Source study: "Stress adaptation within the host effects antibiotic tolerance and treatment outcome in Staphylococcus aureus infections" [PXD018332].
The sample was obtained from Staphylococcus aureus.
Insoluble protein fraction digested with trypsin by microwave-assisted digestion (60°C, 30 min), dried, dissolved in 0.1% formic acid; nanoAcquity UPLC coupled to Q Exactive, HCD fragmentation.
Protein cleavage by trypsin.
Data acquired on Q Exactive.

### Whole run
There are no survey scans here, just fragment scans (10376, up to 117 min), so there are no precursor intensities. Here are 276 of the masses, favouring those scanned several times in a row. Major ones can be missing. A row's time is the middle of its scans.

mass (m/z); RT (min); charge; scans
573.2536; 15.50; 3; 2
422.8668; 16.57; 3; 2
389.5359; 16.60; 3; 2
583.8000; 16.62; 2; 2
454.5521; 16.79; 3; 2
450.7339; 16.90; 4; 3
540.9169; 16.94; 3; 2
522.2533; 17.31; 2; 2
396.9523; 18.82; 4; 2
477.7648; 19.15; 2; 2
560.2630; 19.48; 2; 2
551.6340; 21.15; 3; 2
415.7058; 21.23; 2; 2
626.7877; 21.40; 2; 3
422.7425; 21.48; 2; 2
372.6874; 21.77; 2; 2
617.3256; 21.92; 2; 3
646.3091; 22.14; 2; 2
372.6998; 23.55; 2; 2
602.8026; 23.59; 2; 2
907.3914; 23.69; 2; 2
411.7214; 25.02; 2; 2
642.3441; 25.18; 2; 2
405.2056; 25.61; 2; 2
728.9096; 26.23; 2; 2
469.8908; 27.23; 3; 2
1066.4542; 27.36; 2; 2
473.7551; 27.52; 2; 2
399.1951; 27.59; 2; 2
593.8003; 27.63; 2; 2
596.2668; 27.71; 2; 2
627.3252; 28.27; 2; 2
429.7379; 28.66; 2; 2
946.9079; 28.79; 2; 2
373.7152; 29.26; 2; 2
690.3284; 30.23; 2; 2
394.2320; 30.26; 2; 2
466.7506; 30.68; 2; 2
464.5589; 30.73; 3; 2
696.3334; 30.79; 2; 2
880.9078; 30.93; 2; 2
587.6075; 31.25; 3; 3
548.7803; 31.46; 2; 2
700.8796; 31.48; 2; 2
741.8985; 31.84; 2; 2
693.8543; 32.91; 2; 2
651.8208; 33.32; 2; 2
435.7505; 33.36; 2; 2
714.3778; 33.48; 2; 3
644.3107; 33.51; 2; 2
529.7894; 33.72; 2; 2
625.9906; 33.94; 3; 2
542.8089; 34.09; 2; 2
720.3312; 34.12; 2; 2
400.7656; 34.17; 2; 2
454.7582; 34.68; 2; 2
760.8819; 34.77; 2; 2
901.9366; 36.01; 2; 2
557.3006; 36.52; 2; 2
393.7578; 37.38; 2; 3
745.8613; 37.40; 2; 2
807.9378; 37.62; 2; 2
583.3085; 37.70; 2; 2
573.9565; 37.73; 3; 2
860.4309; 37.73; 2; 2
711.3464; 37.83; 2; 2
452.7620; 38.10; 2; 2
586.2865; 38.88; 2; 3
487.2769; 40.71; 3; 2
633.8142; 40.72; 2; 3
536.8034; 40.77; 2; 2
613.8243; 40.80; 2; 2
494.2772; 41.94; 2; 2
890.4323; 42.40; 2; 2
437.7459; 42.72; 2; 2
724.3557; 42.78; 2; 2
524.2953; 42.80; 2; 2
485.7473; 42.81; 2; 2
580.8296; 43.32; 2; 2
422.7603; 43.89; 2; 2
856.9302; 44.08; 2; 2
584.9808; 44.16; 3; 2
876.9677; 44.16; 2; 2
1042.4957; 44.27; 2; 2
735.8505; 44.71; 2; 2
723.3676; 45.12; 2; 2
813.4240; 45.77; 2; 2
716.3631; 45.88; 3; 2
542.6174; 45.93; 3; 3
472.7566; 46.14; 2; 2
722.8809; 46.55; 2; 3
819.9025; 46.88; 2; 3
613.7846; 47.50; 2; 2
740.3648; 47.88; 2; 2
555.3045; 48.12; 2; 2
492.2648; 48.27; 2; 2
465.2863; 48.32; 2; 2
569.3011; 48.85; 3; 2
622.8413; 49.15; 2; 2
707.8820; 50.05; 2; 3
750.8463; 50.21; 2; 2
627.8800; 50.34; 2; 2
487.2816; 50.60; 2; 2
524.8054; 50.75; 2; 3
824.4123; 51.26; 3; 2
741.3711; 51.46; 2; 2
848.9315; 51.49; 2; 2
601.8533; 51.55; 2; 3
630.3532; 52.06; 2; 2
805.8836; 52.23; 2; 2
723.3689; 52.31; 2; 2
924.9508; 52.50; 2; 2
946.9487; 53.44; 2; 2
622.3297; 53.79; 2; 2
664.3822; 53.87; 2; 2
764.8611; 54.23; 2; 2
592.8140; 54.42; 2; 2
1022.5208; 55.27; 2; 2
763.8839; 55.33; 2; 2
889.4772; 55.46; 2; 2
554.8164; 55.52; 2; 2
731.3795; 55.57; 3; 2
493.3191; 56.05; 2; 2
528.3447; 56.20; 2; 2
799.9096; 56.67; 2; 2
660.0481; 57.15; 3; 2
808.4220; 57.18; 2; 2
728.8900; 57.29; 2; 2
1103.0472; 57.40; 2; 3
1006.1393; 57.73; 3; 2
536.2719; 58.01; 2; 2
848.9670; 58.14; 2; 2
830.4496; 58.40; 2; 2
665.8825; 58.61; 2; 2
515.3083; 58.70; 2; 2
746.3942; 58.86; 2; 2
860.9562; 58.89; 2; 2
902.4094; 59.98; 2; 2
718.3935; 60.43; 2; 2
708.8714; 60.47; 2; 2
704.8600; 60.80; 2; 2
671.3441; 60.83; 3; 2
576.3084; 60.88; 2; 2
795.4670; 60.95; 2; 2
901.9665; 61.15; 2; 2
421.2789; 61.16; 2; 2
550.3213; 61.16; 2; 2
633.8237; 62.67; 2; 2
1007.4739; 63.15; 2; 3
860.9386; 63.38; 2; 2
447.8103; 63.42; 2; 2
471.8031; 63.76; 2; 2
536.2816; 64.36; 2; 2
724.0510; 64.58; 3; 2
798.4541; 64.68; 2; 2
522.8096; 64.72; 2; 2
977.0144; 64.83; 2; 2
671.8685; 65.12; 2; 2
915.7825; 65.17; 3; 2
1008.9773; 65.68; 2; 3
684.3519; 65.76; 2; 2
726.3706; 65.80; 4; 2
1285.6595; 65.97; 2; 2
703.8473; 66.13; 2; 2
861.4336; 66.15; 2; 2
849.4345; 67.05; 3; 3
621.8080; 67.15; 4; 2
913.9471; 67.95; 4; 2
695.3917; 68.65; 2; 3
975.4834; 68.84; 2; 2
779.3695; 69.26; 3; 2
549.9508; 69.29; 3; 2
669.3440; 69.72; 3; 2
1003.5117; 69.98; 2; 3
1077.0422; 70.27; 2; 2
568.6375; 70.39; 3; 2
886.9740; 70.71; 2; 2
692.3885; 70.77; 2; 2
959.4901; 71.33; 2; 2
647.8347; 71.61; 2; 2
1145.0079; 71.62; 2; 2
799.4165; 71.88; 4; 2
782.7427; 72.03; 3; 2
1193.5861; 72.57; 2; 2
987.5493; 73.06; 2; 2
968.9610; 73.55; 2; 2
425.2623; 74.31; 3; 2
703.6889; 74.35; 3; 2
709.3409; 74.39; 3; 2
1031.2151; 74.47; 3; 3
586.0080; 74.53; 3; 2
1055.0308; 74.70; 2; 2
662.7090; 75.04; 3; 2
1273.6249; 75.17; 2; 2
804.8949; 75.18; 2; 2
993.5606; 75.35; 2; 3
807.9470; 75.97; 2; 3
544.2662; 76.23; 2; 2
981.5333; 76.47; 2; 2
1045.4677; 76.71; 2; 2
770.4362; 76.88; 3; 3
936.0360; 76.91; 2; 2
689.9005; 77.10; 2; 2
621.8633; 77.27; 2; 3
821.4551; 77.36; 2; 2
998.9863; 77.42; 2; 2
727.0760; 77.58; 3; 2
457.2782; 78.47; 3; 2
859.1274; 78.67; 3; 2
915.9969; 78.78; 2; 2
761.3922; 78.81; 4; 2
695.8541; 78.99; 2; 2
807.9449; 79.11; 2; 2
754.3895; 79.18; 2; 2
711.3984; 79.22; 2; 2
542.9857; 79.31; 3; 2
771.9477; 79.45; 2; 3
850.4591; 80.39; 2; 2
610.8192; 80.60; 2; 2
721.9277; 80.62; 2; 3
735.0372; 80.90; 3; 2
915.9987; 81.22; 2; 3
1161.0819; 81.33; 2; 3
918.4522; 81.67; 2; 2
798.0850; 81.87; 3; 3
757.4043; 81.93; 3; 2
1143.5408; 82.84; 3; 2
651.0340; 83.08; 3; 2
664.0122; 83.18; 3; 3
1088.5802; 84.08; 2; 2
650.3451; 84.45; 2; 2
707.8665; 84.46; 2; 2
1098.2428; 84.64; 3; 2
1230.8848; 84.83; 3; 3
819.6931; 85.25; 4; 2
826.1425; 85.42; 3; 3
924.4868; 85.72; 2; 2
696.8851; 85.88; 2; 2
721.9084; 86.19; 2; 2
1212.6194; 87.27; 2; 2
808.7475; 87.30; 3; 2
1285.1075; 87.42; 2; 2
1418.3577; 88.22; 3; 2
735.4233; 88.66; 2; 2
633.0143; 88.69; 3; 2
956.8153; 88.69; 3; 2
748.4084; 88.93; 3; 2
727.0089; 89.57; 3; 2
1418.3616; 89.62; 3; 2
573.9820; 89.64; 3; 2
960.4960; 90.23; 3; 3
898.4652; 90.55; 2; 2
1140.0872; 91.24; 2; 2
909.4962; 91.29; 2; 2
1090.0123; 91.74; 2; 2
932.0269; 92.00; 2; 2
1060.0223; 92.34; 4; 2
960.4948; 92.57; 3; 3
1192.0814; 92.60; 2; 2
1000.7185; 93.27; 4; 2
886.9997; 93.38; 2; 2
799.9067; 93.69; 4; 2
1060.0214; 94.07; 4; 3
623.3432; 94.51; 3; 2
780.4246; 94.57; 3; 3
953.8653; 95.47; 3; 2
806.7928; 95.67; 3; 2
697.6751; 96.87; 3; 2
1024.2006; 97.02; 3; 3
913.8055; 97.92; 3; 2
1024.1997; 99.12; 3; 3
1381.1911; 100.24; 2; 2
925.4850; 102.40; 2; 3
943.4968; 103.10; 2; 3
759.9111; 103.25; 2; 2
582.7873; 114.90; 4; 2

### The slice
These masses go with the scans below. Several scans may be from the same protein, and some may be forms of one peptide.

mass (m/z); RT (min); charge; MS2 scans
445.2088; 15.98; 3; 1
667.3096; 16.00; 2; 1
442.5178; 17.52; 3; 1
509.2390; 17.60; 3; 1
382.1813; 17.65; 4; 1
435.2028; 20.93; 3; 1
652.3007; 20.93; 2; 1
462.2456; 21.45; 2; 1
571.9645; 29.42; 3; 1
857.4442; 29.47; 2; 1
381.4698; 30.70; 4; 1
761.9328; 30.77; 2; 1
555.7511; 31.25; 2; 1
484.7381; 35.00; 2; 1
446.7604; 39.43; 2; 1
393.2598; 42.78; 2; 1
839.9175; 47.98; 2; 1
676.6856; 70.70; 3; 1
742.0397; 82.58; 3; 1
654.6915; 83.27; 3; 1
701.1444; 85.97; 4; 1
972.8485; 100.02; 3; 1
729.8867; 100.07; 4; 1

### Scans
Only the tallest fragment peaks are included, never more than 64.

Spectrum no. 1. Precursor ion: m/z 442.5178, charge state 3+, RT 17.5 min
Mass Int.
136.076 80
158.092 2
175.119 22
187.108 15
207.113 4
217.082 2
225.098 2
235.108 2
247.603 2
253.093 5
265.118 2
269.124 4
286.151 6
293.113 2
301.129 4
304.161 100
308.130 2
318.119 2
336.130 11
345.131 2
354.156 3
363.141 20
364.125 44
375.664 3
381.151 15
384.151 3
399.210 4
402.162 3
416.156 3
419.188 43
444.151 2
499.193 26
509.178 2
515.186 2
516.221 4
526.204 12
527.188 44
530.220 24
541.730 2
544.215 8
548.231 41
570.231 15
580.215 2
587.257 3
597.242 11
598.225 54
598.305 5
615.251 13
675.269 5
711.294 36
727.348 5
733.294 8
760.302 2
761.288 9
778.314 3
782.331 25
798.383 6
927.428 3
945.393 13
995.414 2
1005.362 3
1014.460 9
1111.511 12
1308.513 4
Matches: {"QDHYAYEDER": 0.99}
Ions assigned: 304.161 -> y2; 136.076 -> immonium Y; 598.225 -> b5-NH3; 364.125 -> b3-NH3; 527.188 -> b4-NH3; 419.188 -> y3; 548.231 -> y4; 711.294 -> y5; 782.331 -> y6; 530.220 -> y4-H2O; 175.119 -> y1; 363.141 -> b3-H2O; 381.151 -> b3; 615.251 -> b5; 945.393 -> y7; 526.204 -> b4-H2O; 597.242 -> b5-H2O; 761.288 -> b6-NH3; 544.215 -> b4; 286.151 -> y2-H2O; 253.093 -> int DH; 301.129 -> int HY; 516.221 -> a4; 207.113 -> int YA-CO; 778.314 -> b6; 587.257 -> a5; 1005.362 -> b8-NH3; 402.162 -> y3-NH3; 416.156 -> int DHY; 158.092 -> y1-NH3; 760.302 -> b6-H2O; 225.098 -> int DH-CO; 265.118 -> int YE-CO; 235.108 -> int YA; 541.730 -> y8^2; 293.113 -> int YE; 308.130 -> b5^2
Apparently also in the isolation window: DVPSEAEAQSHR (3+), giving 399.210 -> y3; 598.305 -> y5; 727.348 -> y6; 798.383 -> y7; 927.428 -> y8; 1014.460 -> y9; 1111.511 -> y10

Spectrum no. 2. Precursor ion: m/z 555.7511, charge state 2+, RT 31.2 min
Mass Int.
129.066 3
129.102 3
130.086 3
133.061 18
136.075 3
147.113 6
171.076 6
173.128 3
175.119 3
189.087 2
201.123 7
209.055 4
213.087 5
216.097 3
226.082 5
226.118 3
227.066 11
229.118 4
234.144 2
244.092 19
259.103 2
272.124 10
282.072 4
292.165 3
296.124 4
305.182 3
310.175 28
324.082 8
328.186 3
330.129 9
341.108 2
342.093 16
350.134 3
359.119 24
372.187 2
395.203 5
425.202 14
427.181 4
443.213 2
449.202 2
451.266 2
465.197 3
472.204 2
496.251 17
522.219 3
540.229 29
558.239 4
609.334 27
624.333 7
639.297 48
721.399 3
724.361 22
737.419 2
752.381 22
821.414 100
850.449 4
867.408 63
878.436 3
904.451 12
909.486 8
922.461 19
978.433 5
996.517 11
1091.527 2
Matches: {"DQDIVDDYK": 0.99}
Ions assigned: 867.408 -> y7; 639.297 -> y5; 540.229 -> y4; 310.175 -> y2; 359.119 -> b3; 752.381 -> y6; 244.092 -> b2; 342.093 -> b3-NH3; 425.202 -> y3; 227.066 -> b2-NH3; 330.129 -> int VDD; 147.113 -> y1; 226.082 -> b2-H2O; 978.433 -> y8-NH3; 229.118 -> int DI; 328.186 -> int DIV; 129.102 -> y1-H2O; 136.075 -> immonium Y; 216.097 -> a2; 292.165 -> y2-H2O; 130.086 -> y1-NH3; 522.219 -> y4-H2O; 341.108 -> b3-H2O; 443.213 -> int DIVD; 472.204 -> b4
Apparently also in the isolation window: LSGNIGYVASK (2+), giving 201.123 -> b2; 234.144 -> y2; 305.182 -> y3; 372.187 -> b4; 624.333 -> y6; 737.419 -> y7

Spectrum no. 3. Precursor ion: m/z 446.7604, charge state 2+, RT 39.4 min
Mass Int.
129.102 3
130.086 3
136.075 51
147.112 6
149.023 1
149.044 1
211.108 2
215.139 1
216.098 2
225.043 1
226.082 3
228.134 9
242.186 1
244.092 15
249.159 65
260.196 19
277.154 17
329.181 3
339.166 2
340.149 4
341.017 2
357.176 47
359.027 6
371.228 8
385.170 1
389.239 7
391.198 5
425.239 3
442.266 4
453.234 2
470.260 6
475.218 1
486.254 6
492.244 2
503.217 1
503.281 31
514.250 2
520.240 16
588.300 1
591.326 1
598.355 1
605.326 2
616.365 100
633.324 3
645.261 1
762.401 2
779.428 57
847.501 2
Matches: {"LYINEIK": 0.98}
Ions assigned: 616.365 -> y5; 249.159 -> a2; 779.428 -> y6; 136.075 -> immonium Y; 357.176 -> int INE; 503.281 -> y4; 260.196 -> y2; 277.154 -> b2; 520.240 -> int YINE; 244.092 -> int NE; 228.134 -> int IN; 371.228 -> y3-H2O; 389.239 -> y3; 147.112 -> y1; 470.260 -> int INEI; 486.254 -> y4-NH3; 391.198 -> int YIN; 129.102 -> y1-H2O; 226.082 -> int NE-H2O; 130.086 -> y1-NH3; 633.324 -> b5; 216.098 -> int NE-CO; 605.326 -> a5; 339.166 -> int INE-H2O; 762.401 -> y6-NH3; 598.355 -> y5-H2O; 242.186 -> y2-H2O

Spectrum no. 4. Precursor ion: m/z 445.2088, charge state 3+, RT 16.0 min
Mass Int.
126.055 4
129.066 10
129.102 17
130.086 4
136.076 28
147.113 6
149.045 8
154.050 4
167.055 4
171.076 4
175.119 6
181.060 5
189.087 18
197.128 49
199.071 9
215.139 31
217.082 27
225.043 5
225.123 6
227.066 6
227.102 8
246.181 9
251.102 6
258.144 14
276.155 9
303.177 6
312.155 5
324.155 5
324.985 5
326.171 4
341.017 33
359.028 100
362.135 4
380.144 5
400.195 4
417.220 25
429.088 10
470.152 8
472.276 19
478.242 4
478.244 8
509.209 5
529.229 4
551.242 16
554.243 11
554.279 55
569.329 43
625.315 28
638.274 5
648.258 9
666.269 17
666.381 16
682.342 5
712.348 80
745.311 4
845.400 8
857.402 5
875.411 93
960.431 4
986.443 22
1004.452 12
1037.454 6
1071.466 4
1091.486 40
Matches: {"EISEYSAHNQR": 0.99}
Ions assigned: 875.411 -> y7; 712.348 -> y6; 554.279 -> y4; 1091.486 -> y9; 215.139 -> a2; 625.315 -> y5; 136.076 -> immonium Y; 217.082 -> int SE; 417.220 -> y3; 986.443 -> y8-H2O; 189.087 -> int SE-CO; 1004.452 -> y8; 199.071 -> int SE-H2O; 175.119 -> y1; 251.102 -> int YS; 303.177 -> y2; 225.123 -> b2-H2O; 312.155 -> b3-H2O; 380.144 -> int SEY; 857.402 -> y7-H2O; 362.135 -> int SEY-H2O; 400.195 -> y3-NH3

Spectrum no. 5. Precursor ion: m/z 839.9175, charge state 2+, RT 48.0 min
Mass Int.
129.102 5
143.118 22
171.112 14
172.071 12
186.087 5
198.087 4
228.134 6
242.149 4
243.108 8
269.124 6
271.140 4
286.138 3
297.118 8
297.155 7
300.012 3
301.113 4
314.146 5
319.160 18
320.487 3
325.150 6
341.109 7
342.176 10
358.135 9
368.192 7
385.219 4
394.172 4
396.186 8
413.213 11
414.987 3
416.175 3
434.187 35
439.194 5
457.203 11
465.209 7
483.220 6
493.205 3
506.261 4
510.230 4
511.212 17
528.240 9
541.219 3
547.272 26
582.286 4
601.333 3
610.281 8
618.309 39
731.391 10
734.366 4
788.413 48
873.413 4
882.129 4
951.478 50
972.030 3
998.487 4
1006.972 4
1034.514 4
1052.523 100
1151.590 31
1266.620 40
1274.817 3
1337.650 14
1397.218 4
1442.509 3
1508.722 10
Matches: {"AVGNADVTYGLAIDGDK": 0.99}
Ions assigned: 1052.523 -> y10; 951.478 -> y9; 788.413 -> y8; 1266.620 -> y12; 618.309 -> y6; 434.187 -> y4; 1151.590 -> y11; 547.272 -> y5; 143.118 -> a2; 319.160 -> y3; 511.212 -> b6-NH3; 1337.650 -> y13; 171.112 -> b2; 172.071 -> int GN; 413.213 -> b5; 1508.722 -> y15; 731.391 -> y7; 342.176 -> b4; 528.240 -> b6; 358.135 -> int GNAD; 396.186 -> b5-NH3; 610.281 -> b7-NH3; 243.108 -> int GNA; 325.150 -> b4-NH3; 228.134 -> b3; 186.087 -> int NA; 129.102 -> y1-H2O; 271.140 -> int VGN; 873.413 -> b9-H2O; 385.219 -> a5; 242.149 -> int GLA; 1034.514 -> y10-H2O; 510.230 -> b6-H2O; 301.113 -> int NAD; 286.138 -> int ADV; 416.175 -> y4-H2O

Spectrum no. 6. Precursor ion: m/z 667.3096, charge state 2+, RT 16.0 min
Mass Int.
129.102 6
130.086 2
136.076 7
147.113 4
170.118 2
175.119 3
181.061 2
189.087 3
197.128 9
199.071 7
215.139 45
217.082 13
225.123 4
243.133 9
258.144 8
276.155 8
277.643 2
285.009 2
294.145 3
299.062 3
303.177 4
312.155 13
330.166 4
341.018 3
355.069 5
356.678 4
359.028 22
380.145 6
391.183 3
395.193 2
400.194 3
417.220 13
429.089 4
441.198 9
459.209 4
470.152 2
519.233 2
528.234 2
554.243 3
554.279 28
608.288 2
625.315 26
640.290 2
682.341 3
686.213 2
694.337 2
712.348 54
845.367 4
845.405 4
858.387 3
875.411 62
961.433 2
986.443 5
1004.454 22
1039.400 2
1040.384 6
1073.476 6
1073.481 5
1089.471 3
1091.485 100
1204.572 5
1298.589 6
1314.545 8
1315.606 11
The same neutral mass as scan 4, in a different charge state and at about the same time. Shared peaks include that scan's y2, y3, y4, y5, y6, y7, y8 and y9.
Matches: {"EISEYSAHNQR": 0.99}
Ions assigned: 1091.485 -> y9; 875.411 -> y7; 712.348 -> y6; 215.139 -> a2; 554.279 -> y4; 625.315 -> y5; 1004.454 -> y8; 312.155 -> b3-H2O; 217.082 -> int SE; 417.220 -> y3; 441.198 -> b4-H2O; 243.133 -> b2; 199.071 -> int SE-H2O; 136.076 -> immonium Y; 1073.476 -> y9-H2O; 380.145 -> int SEY; 986.443 -> y8-H2O; 1204.572 -> y10; 303.177 -> y2; 225.123 -> b2-H2O; 330.166 -> b3; 459.209 -> b4; 356.678 -> y6^2; 175.119 -> y1; 400.194 -> y3-NH3; 189.087 -> int SE-CO; 858.387 -> y7-NH3; 694.337 -> y6-H2O; 608.288 -> y5-NH3
Apparently also in the isolation window: QDEDYKYDEK (2+), giving 147.113 -> y1; 276.155 -> y2; 391.183 -> y3; 554.243 -> y4; 682.341 -> y5; 845.405 -> y6; 1089.471 -> y8

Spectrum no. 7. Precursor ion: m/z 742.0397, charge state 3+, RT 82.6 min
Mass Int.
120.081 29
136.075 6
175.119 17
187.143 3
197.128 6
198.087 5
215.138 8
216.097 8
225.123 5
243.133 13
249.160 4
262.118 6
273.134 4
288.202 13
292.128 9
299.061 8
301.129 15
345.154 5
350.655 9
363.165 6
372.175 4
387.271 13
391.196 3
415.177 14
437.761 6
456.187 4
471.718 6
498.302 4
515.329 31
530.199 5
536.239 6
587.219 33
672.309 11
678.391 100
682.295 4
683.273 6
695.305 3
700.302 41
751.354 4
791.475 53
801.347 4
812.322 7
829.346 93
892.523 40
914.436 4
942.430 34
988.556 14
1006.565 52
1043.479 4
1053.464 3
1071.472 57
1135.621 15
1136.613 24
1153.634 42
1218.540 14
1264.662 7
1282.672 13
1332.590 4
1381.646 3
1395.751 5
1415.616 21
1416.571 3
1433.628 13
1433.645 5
Matches: {"HYDNGIELEFNTLYQVLR": 0.99}
Ions assigned: 678.391 -> y5; 829.346 -> b7; 1071.472 -> b9; 791.475 -> y6; 1006.565 -> y8; 1153.634 -> y9; 700.302 -> b6; 892.523 -> y7; 942.430 -> b8; 587.219 -> b5; 515.329 -> y4; 120.081 -> immonium F; 1136.613 -> y9-NH3; 1415.616 -> b12-H2O; 175.119 -> y1; 301.129 -> b2; 1135.621 -> y9-H2O; 1218.540 -> b10; 988.556 -> y8-H2O; 415.177 -> b7^2; 288.202 -> y2; 243.133 -> int IE; 1433.628 -> b12; 1282.672 -> y10; 387.271 -> y3; 672.309 -> a6; 350.655 -> b6^2; 292.128 -> int YQ; 216.097 -> int NT; 215.138 -> int TL; 1264.662 -> y10-H2O; 812.322 -> b7-NH3; 197.128 -> int TL-H2O; 363.165 -> int FNT; 262.118 -> int FN; 471.718 -> b8^2; 437.761 -> y7-H2O^2; 536.239 -> b9^2; 136.075 -> immonium Y; 683.273 -> b6-NH3; 198.087 -> int NT-H2O; 1395.751 -> y11; 345.154 -> int FNT-H2O; 225.123 -> int IE-H2O; 530.199 -> b4; 273.134 -> a2; 1332.590 -> b11; 372.175 -> int ELE; 1043.479 -> a9; 801.347 -> a7; 498.302 -> y4-NH3; 682.295 -> b6-H2O; 914.436 -> a8; 187.143 -> int TL-CO; 391.196 -> int YQV; 1053.464 -> b9-H2O

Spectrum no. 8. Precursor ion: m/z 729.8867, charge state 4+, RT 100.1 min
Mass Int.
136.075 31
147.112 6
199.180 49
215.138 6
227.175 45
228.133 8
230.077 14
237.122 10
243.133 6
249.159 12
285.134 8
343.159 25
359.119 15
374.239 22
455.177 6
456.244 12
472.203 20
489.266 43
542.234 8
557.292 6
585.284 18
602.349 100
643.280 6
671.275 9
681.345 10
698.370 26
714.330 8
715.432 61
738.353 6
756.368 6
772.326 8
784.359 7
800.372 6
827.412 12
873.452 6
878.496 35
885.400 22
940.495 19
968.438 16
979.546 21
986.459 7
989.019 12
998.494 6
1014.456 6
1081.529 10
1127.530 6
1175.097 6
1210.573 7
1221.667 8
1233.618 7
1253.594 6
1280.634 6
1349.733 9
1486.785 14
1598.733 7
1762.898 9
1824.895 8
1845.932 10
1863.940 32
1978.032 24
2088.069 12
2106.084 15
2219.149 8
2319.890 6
Matches: {"IIINDELELTEFHQELTYILDNIK": 0.99}
Ions assigned: 602.349 -> y5; 715.432 -> y6; 199.180 -> a2; 227.175 -> b2; 489.266 -> y4; 878.496 -> y7; 1863.940 -> y15; 136.075 -> immonium Y; 698.370 -> b6; 343.159 -> int IND; 374.239 -> y3; 979.546 -> y8; 472.203 -> int INDE; 940.495 -> b8; 359.119 -> int NDE; 2106.084 -> y17; 230.077 -> int ND; 1486.785 -> y12; 2088.069 -> y17-H2O; 456.244 -> int IIND; 989.019 -> y16^2; 1845.932 -> y15-H2O; 681.345 -> b6-NH3; 1349.733 -> y11; 1762.898 -> y14; 285.134 -> int FH; 2219.149 -> y18; 1221.667 -> y10; 1824.895 -> b15; 228.133 -> int IN; 542.234 -> int EFHQ; 215.138 -> int LT; 1280.634 -> y21-NH3^2; 243.133 -> int EL; 147.112 -> y1

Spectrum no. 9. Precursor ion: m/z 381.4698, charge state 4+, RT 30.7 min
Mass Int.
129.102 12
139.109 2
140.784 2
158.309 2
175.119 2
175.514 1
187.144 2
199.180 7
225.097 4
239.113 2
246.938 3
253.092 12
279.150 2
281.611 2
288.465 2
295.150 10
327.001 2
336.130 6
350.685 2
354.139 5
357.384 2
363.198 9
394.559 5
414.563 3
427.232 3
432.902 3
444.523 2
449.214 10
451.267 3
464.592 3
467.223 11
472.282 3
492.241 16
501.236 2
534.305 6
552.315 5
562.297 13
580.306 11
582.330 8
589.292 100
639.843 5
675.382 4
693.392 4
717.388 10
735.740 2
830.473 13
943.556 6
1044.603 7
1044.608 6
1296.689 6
Matches: {"LIDHTLLKPESTR": 0.99}
Ions assigned: 589.292 -> y5; 492.241 -> y4; 562.297 -> b5-H2O; 830.473 -> y7; 253.092 -> int DH; 467.223 -> int IDHT; 580.306 -> b5; 717.388 -> y6; 295.150 -> y5^2; 363.198 -> y3; 582.330 -> y10-H2O^2; 1044.603 -> y9; 199.180 -> a2; 943.556 -> y8; 336.130 -> int DHT-H2O; 1296.689 -> y11; 354.139 -> int DHT; 552.315 -> a5; 639.843 -> y11-H2O^2; 394.559 -> y10^3; 693.392 -> b6; 675.382 -> b6-H2O; 225.097 -> int DH-CO; 472.282 -> y8^2; 432.902 -> y11^3; 350.685 -> y6-NH3^2; 175.119 -> y1; 239.113 -> int HT

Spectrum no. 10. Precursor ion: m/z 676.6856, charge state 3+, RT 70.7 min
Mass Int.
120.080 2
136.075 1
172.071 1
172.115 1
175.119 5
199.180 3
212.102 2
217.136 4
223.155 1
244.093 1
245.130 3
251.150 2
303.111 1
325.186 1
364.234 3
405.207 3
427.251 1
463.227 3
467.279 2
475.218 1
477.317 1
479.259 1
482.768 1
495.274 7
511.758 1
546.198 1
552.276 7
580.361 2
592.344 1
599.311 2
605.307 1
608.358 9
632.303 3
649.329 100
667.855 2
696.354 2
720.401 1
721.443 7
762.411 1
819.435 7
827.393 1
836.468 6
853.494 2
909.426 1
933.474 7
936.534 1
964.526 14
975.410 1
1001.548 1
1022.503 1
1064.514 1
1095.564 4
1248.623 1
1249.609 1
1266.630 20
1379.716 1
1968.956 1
Matches: {"MILHIIDQMNGIPFTER": 0.99}
Ions assigned: 649.329 -> y5; 1266.630 -> b11; 964.526 -> b8; 608.358 -> b5; 495.274 -> b4; 933.474 -> y8; 721.443 -> b6; 819.435 -> y7; 552.276 -> y4; 836.468 -> b7; 175.119 -> y1; 1095.564 -> b9; 217.136 -> a2; 405.207 -> y3; 632.303 -> y5-NH3; 364.234 -> int ILH; 245.130 -> b2; 251.150 -> int LH; 580.361 -> a5; 120.080 -> immonium F; 467.279 -> a4; 172.071 -> int NG; 479.259 -> int HIID; 223.155 -> int LH-CO; 762.411 -> y6; 303.111 -> int MNG; 605.307 -> b10^2; 1248.623 -> b11-H2O; 1249.609 -> b11-NH3; 244.093 -> int DQ; 477.317 -> int ILHI; 1379.716 -> b12; 482.768 -> b8^2; 475.218 -> int PFTE; 1064.514 -> y9; 936.534 -> a8

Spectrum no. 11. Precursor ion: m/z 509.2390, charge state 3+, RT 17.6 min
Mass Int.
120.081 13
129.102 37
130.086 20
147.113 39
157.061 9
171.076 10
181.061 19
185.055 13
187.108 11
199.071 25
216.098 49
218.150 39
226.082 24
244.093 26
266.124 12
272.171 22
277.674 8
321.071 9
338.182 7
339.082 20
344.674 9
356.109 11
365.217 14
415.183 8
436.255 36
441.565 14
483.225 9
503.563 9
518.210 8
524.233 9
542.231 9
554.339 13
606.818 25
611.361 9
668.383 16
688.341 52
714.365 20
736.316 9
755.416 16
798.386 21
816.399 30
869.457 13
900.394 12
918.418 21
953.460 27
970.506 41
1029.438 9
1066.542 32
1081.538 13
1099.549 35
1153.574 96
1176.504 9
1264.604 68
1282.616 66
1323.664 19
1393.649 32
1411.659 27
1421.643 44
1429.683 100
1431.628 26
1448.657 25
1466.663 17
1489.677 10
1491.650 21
Matches: {"NEESIHQHDAFAK": 0.99}
Ions assigned: 1153.574 -> y10; 1264.604 -> y11-H2O; 1282.616 -> y11; 688.341 -> y6; 216.098 -> a2; 218.150 -> y2; 147.113 -> y1; 129.102 -> y1-H2O; 436.255 -> y4; 1393.649 -> y12-H2O; 1066.542 -> y9; 816.399 -> y7; 953.460 -> y8; 1411.659 -> y12; 244.093 -> b2; 226.082 -> b2-H2O; 798.386 -> y7-H2O; 130.086 -> y1-NH3; 365.217 -> y3; 120.081 -> immonium F; 266.124 -> int HQ; 356.109 -> b3-NH3; 503.563 -> p-NH3^3; 344.674 -> y6^2; 518.210 -> int HQHD; 338.182 -> int SIH
Apparently also in the isolation window: VSQLETNSGGPGKPR (3+), giving 187.108 -> b2; 272.171 -> y2; 554.339 -> y5; 611.361 -> y6; 668.383 -> y7; 755.416 -> y8; 869.457 -> y9; 970.506 -> y10; 1099.549 -> y11

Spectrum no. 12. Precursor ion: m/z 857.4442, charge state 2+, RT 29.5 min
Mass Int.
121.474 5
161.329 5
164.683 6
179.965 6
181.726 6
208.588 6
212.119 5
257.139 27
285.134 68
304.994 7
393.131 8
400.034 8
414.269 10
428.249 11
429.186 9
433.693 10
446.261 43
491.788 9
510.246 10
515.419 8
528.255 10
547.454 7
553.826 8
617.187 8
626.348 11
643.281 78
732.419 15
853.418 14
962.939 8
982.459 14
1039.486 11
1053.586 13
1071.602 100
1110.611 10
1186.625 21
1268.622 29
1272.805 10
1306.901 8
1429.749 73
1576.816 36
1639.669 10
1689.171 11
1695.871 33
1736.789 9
Matches: {"HFGSVDPIEGTKPTTK": 0.99}
Ions assigned: 1071.602 -> y10; 643.281 -> b6; 1429.749 -> y14; 285.134 -> b2; 446.261 -> y4; 1576.816 -> y15; 1268.622 -> b12; 257.139 -> a2; 1186.625 -> y11; 732.419 -> y7; 853.418 -> b8; 982.459 -> b9; 1053.586 -> y10-H2O; 626.348 -> int PIEGTK; 1039.486 -> b10; 428.249 -> y4-H2O; 510.246 -> b5-H2O; 528.255 -> b5; 429.186 -> b4

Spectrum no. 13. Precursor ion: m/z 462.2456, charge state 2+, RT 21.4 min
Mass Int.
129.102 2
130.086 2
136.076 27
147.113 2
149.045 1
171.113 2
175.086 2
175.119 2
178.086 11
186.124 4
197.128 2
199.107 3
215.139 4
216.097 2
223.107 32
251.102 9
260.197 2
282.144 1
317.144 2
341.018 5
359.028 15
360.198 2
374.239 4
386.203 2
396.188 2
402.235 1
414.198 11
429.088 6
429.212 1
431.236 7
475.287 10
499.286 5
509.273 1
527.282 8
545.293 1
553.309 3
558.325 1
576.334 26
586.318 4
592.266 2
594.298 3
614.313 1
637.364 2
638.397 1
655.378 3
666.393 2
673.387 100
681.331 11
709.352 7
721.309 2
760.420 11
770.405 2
Matches: {"YSPTTNIK": 0.99}
Ions assigned: 673.387 -> y6; 223.107 -> a2; 136.076 -> immonium Y; 576.334 -> y5; 414.198 -> int PTTN; 760.420 -> y7; 475.287 -> y4; 251.102 -> b2; 527.282 -> int PTTNI; 374.239 -> y3; 655.378 -> y6-H2O; 199.107 -> int PT; 129.102 -> y1-H2O; 171.113 -> int PT-CO; 260.197 -> y2; 147.113 -> y1; 216.097 -> int TN; 130.086 -> y1-NH3; 317.144 -> int TTN; 558.325 -> y5-H2O
Apparently also in the isolation window: LDRPAIESSNER (3+), giving 175.119 -> y1; 553.309 -> b5; 592.266 -> y5; 666.393 -> b6; 721.309 -> y6

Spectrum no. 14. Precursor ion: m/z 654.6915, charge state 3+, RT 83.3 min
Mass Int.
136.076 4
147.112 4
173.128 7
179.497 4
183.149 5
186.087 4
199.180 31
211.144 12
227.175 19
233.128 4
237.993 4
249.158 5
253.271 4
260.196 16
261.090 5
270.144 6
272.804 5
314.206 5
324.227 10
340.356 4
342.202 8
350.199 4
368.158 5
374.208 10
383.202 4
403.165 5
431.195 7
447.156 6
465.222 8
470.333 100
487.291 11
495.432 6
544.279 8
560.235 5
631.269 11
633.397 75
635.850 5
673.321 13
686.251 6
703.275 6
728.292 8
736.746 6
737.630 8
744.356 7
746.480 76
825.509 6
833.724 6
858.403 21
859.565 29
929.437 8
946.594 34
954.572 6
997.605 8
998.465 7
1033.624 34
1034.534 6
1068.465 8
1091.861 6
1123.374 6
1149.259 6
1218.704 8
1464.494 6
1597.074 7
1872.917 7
Matches: {"ILDAMEANASSILYPILK": 0.99}
Ions assigned: 470.333 -> y4; 746.480 -> y6; 633.397 -> y5; 1033.624 -> y9; 946.594 -> y8; 199.180 -> a2; 859.565 -> y7; 858.403 -> b8; 227.175 -> b2; 260.196 -> y2; 673.321 -> b6; 211.144 -> int PI; 487.291 -> int ILYP; 374.208 -> int LYP; 324.227 -> int PIL; 929.437 -> b9; 1218.704 -> y11; 544.279 -> b5; 342.202 -> b3; 998.465 -> b10-H2O; 431.195 -> int LDAM; 744.356 -> b7; 447.156 -> int DAME; 183.149 -> int PI-CO; 403.165 -> int AMEA; 261.090 -> int ME; 314.206 -> a3; 186.087 -> int AN; 147.112 -> y1; 136.076 -> immonium Y

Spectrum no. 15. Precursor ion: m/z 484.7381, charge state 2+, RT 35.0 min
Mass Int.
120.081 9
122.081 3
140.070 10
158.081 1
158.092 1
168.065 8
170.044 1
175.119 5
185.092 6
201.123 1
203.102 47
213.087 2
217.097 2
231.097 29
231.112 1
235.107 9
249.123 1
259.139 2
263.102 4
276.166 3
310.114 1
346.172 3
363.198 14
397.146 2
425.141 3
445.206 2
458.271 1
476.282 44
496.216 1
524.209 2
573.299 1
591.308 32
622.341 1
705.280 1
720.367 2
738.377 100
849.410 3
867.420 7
Matches: {"TEFDLSTR": 0.99}
Ions assigned: 738.377 -> y6; 203.102 -> a2; 476.282 -> y4; 591.308 -> y5; 231.097 -> b2; 363.198 -> y3; 120.081 -> immonium F; 235.107 -> int FD-CO; 867.420 -> y7; 175.119 -> y1; 263.102 -> int FD; 346.172 -> y3-NH3; 276.166 -> y2; 849.410 -> y7-H2O; 259.139 -> y2-NH3; 213.087 -> b2-H2O; 720.367 -> y6-H2O; 458.271 -> y4-H2O; 201.123 -> int LS; 158.092 -> y1-NH3; 573.299 -> y5-H2O

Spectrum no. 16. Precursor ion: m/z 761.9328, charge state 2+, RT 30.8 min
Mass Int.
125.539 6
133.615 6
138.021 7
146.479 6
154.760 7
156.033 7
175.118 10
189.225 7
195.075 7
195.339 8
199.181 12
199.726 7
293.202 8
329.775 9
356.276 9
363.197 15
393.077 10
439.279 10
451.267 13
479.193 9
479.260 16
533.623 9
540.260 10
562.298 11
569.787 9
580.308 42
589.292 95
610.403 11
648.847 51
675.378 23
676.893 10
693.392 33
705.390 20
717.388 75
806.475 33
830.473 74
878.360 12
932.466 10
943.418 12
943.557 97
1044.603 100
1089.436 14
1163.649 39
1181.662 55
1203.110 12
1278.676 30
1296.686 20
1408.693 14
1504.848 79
The same neutral mass as scan 9, at another charge and at about the same time. The peaks in common include scan 9's y1, y3, y5, y6, y7, y8, y9 and y11.
Matches: {"LIDHTLLKPESTR": 0.99}
Ions assigned: 1044.603 -> y9; 943.557 -> y8; 589.292 -> y5; 717.388 -> y6; 830.473 -> y7; 1181.662 -> y10; 648.847 -> y11^2; 580.308 -> b5; 1163.649 -> y10-H2O; 806.475 -> b7; 693.392 -> b6; 1278.676 -> y11-H2O; 675.378 -> b6-H2O; 705.390 -> y12^2; 1296.686 -> y11; 479.260 -> b4; 363.197 -> y3; 451.267 -> a4; 199.181 -> a2; 562.298 -> b5-H2O; 175.118 -> y1

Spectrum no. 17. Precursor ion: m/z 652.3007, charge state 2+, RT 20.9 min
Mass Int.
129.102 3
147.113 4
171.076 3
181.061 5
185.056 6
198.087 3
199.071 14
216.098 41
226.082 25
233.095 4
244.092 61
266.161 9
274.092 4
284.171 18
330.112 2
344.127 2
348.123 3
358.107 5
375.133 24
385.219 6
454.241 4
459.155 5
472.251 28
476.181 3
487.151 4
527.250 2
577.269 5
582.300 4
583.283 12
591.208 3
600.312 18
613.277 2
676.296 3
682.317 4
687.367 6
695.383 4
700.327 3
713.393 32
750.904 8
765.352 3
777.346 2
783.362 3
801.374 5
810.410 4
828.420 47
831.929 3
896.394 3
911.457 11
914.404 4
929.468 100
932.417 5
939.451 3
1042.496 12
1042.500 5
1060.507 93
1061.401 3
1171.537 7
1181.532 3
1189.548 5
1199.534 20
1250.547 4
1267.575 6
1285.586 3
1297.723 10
Matches: {"NEMTDLQSTHK": 0.99}
Ions assigned: 929.468 -> y8; 1060.507 -> y9; 244.092 -> b2; 828.420 -> y7; 216.098 -> a2; 713.393 -> y6; 472.251 -> y4; 226.082 -> b2-H2O; 375.133 -> b3; 284.171 -> y2; 600.312 -> y5; 583.283 -> y5-NH3; 911.457 -> y8-H2O; 266.161 -> y2-H2O; 1171.537 -> y10-H2O; 385.219 -> y3; 459.155 -> b4-NH3; 358.107 -> b3-NH3; 1189.548 -> y10; 1042.500 -> y9-H2O; 810.410 -> y7-H2O; 454.241 -> y4-H2O; 582.300 -> y5-H2O; 695.383 -> y6-H2O; 233.095 -> int MT; 147.113 -> y1; 476.181 -> b4; 591.208 -> b5; 348.123 -> int MTD; 129.102 -> y1-H2O; 330.112 -> int MTD-H2O

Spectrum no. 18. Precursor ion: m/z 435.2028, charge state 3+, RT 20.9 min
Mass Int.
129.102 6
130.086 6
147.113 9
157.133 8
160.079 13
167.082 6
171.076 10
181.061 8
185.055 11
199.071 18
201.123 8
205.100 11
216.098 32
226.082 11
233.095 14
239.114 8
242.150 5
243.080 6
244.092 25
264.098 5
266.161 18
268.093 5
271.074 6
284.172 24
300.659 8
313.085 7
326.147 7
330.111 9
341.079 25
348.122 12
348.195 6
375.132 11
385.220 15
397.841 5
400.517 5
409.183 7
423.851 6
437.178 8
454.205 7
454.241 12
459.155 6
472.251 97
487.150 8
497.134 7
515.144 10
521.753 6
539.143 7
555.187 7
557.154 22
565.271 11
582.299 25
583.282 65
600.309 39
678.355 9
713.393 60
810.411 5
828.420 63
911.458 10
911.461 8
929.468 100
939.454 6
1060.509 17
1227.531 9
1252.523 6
Same neutral mass as scan 17, at another charge and at about the same time. Shared peaks include that scan's y2, y3, y4, y5, y6, y7, y8 and y9.
Matches: {"NEMTDLQSTHK": 0.99}
Ions assigned: 929.468 -> y8; 472.251 -> y4; 583.282 -> y5-NH3; 828.420 -> y7; 713.393 -> y6; 600.309 -> y5; 216.098 -> a2; 582.299 -> y5-H2O; 244.092 -> b2; 284.172 -> y2; 266.161 -> y2-H2O; 1060.509 -> y9; 385.220 -> y3; 233.095 -> int MT; 348.122 -> int MTD; 454.241 -> y4-H2O; 226.082 -> b2-H2O; 205.100 -> int MT-CO; 375.132 -> b3; 911.458 -> y8-H2O; 330.111 -> int MTD-H2O; 147.113 -> y1; 300.659 -> y5^2; 239.114 -> int TH; 454.205 -> int QSTH; 326.147 -> int STH; 459.155 -> b4-NH3; 130.086 -> y1-NH3; 348.195 -> y6-H2O^2; 521.753 -> y9-H2O^2; 129.102 -> y1-H2O; 810.411 -> y7-H2O; 242.150 -> int LQ

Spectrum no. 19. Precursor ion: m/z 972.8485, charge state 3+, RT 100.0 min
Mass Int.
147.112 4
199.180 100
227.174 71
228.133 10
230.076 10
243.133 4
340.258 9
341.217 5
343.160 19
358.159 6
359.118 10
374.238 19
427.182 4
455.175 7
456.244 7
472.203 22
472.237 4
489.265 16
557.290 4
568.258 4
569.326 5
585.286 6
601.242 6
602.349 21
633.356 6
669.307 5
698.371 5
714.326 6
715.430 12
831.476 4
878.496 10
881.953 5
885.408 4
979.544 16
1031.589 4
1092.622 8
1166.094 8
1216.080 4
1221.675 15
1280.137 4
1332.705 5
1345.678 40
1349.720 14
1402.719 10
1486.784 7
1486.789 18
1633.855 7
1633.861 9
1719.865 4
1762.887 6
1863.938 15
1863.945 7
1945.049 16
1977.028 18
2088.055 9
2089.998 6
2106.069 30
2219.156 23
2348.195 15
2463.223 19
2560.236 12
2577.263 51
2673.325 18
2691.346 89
The same neutral mass as scan 8, at another charge and at about the same time. Recurring here: that scan's y8, y10, y11, y12, y14, y15, y17 and y18.
Matches: {"IIINDELELTEFHQELTYILDNIK": 0.99}
Ions assigned: 199.180 -> a2; 227.174 -> b2; 2577.263 -> y21; 1345.678 -> y22^2; 2106.069 -> y17; 2219.156 -> y18; 472.203 -> int INDE; 602.349 -> y5; 2463.223 -> y20; 343.160 -> int IND; 374.238 -> y3; 1977.028 -> y16; 1486.789 -> y12; 2673.325 -> y22-NH3; 489.265 -> y4; 979.544 -> y8; 1221.675 -> y10; 2348.195 -> y19; 1349.720 -> y11; 2560.236 -> y21-NH3; 715.430 -> y6; 230.076 -> int ND; 359.118 -> int NDE; 228.133 -> int IN; 878.496 -> y7; 2088.055 -> y17-H2O; 1633.861 -> y13; 340.258 -> b3; 1092.622 -> y9; 1166.094 -> y19-NH3^2; 1863.945 -> y15; 456.244 -> int IIND; 1762.887 -> y14; 358.159 -> int DEL; 341.217 -> int IIN; 569.326 -> b5; 698.371 -> b6; 881.953 -> y14^2; 1332.705 -> y11-NH3; 243.133 -> int EL; 472.237 -> y4-NH3; 147.112 -> y1; 1280.137 -> y21-H2O^2

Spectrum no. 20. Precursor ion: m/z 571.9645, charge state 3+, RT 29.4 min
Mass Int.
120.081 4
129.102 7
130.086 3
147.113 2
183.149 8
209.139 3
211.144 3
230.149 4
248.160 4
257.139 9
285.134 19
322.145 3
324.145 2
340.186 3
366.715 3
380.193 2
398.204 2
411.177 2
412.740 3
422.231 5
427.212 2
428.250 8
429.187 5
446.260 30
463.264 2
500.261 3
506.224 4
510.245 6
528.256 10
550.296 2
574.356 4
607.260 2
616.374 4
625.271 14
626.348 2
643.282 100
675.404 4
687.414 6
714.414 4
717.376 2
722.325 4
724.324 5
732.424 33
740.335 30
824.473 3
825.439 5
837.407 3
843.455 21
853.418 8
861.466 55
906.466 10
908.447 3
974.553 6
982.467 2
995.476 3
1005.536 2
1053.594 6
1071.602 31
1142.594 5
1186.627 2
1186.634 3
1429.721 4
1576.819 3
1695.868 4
The same neutral mass as scan 12, in a different charge state and at about the same time. Shared peaks include scan 12's b6, b8, b9, y4, y7, y10, y11 and y15.
Matches: {"HFGSVDPIEGTKPTTK": 0.99}
Ions assigned: 643.282 -> b6; 861.466 -> y8; 732.424 -> y7; 1071.602 -> y10; 446.260 -> y4; 740.335 -> b7; 843.455 -> y8-H2O; 285.134 -> b2; 625.271 -> b6-H2O; 528.256 -> b5; 257.139 -> a2; 428.250 -> y4-H2O; 853.418 -> b8; 183.149 -> int PI-CO; 129.102 -> y1-H2O; 974.553 -> y9; 510.245 -> b5-H2O; 1053.594 -> y10-H2O; 429.187 -> b4; 422.231 -> y8-H2O^2; 574.356 -> y5; 722.325 -> b7-H2O; 675.404 -> y6; 120.081 -> immonium F; 248.160 -> y2; 714.414 -> y7-H2O; 230.149 -> y2-H2O; 366.715 -> y7^2; 322.145 -> b6^2; 340.186 -> int PIE; 211.144 -> int PI; 1576.819 -> y15; 500.261 -> a5; 1186.634 -> y11; 130.086 -> y1-NH3; 626.348 -> int PIEGTK; 411.177 -> b4-H2O; 147.113 -> y1; 427.212 -> b8^2; 324.145 -> b3-H2O; 982.467 -> b9

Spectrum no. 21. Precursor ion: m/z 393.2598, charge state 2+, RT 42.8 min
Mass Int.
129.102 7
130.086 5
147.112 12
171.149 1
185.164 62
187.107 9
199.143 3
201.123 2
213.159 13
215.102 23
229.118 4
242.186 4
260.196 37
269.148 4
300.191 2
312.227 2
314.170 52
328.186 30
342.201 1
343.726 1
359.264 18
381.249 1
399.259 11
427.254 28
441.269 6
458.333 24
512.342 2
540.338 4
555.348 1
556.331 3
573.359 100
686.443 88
Matches: {"VLDVVIK": 0.99}
Ions assigned: 573.359 -> y5; 686.443 -> y6; 185.164 -> a2; 314.170 -> int DVV; 260.196 -> y2; 328.186 -> b3; 427.254 -> b4; 458.333 -> y4; 215.102 -> int DV; 359.264 -> y3; 213.159 -> b2; 147.112 -> y1; 399.259 -> a4; 187.107 -> int DV-CO; 129.102 -> y1-H2O; 130.086 -> y1-NH3; 242.186 -> y2-H2O; 229.118 -> int LD; 556.331 -> y5-NH3; 199.143 -> int VV; 300.191 -> a3; 312.227 -> int VVI; 201.123 -> int LD-CO; 171.149 -> int VV-CO; 343.726 -> y6^2; 555.348 -> y5-H2O

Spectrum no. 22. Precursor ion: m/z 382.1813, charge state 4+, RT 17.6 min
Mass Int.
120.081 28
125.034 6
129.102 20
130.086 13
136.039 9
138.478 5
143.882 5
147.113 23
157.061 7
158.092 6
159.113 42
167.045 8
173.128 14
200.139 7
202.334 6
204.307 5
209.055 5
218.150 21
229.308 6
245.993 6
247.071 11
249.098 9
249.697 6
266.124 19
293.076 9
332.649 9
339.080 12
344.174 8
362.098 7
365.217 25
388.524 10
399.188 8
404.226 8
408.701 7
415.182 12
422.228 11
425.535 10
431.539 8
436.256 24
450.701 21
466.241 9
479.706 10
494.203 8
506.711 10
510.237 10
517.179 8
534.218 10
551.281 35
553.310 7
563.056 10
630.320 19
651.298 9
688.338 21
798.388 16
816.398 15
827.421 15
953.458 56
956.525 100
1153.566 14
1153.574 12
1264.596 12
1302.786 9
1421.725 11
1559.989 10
The same neutral mass as scan 11, at another charge and at about the same time. Recurring here: scan 11's y1, y2, y3, y4, y6, y7, y8 and y10.
Matches: {"NEESIHQHDAFAK": 0.99}
Ions assigned: 953.458 -> y8; 551.281 -> y5; 120.081 -> immonium F; 365.217 -> y3; 436.256 -> y4; 147.113 -> y1; 218.150 -> y2; 688.338 -> y6; 129.102 -> y1-H2O; 798.388 -> y7-H2O; 816.398 -> y7; 130.086 -> y1-NH3; 1153.574 -> y10; 1264.596 -> y11-H2O; 479.706 -> b8-NH3^2; 466.241 -> int SIHQ; 408.701 -> y7^2; 200.139 -> y2-H2O

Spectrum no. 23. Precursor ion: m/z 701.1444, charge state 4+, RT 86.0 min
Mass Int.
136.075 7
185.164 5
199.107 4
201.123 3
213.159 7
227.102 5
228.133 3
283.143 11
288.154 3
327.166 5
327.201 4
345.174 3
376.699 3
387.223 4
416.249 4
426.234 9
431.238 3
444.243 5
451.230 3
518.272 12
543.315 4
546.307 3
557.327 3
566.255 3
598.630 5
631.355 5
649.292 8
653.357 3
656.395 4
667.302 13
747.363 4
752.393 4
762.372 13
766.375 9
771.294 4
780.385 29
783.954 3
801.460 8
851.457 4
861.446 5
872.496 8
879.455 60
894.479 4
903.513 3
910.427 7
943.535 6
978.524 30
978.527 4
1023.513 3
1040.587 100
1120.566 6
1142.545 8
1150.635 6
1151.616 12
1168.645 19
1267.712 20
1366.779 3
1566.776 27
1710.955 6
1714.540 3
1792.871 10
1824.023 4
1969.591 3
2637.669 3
Matches: {"IEHADTLVVLGSSLVVQPAAGLISHFK": 0.99}
Ions assigned: 1040.587 -> y10; 879.455 -> b8; 978.524 -> b9; 780.385 -> b7; 1267.712 -> y12; 1168.645 -> y11; 667.302 -> b6; 762.372 -> b7-H2O; 518.272 -> y4; 1151.616 -> y11-NH3; 649.292 -> b6-H2O; 872.496 -> y8; 801.460 -> y7; 213.159 -> int LV; 1150.635 -> y11-H2O; 1710.955 -> y17; 943.535 -> y9; 185.164 -> int LV-CO; 631.355 -> y5; 861.446 -> b8-H2O; 327.201 -> int VVQ; 851.457 -> a8; 1824.023 -> y18; 752.393 -> a7; 387.223 -> int SSLV; 228.133 -> int VQ; 345.174 -> int LGSS; 546.307 -> b10^2; 783.954 -> y15^2; 903.513 -> y18-H2O^2; 431.238 -> y3; 288.154 -> int SSL; 566.255 -> b5; 201.123 -> int SL; 1366.779 -> y13; 451.230 -> b4

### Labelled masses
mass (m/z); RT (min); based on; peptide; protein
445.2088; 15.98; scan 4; EISEYSAHNQR; folE2
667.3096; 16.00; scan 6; EISEYSAHNQR; folE2
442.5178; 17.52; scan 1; QDHYAYEDER; ABC transporter ATP-binding protein (A0A2S6DH91)
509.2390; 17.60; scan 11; NEESIHQHDAFAK; folE2
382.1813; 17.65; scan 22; NEESIHQHDAFAK; folE2
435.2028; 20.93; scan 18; NEMTDLQSTHK; folE2
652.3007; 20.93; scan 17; NEMTDLQSTHK; folE2
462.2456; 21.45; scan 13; YSPTTNIK; folE2
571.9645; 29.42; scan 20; HFGSVDPIEGTKPTTK; folE2
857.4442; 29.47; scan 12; HFGSVDPIEGTKPTTK; folE2
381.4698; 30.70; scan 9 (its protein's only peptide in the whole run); LIDHTLLKPESTR; deoC2 (rests on one peptide)
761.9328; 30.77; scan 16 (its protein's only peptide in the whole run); LIDHTLLKPESTR; deoC2 (rests on one peptide)
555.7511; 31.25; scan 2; DQDIVDDYK; folE2 (or a close relative)
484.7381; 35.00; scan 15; TEFDLSTR; folE2
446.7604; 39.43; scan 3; LYINEIK; SAV1005
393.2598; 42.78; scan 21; VLDVVIK; ABC transporter ATP-binding protein (A0A2S6DH91)
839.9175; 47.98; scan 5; AVGNADVTYGLAIDGDK; folE2
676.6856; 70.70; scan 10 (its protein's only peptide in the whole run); MILHIIDQMNGIPFTER; SAV1215 (rests on one peptide)
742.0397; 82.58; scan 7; HYDNGIELEFNTLYQVLR; folE2
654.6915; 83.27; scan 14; ILDAMEANASSILYPILK; folE2
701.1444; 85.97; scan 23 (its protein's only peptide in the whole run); IEHADTLVVLGSSLVVQPAAGLISHFK; cobB (rests on one peptide)
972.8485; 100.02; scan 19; IIINDELELTEFHQELTYILDNIK; SAV1005
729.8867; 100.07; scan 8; IIINDELELTEFHQELTYILDNIK; SAV1005

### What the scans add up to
- Scans 1 and 21: 2 peptides of ABC transporter ATP-binding protein (yheS_1, A0A2S6DH91). These scans cover residues 71-87 of its 533 residues.
- Scans 2, 4, 5, 6, 7, 11, 12, 13, 14, 15, 17, 18, 20 and 22: 10 peptides of GTP cyclohydrolase FolE2 (folE2, Q99W43). These scans cover residues 2-9, 15-41, 95-112, 136-160, 181-191, 203-211, 214-231 and 275-287 of its 292 residues. 1 of the peptides could also come from a close relative.
- Scans 3, 8 and 19: 2 peptides of UPF0738 protein SAV1005 (SAV1005, Q99V86). These scans cover residues 3-9 and 72-95 of its 115 residues.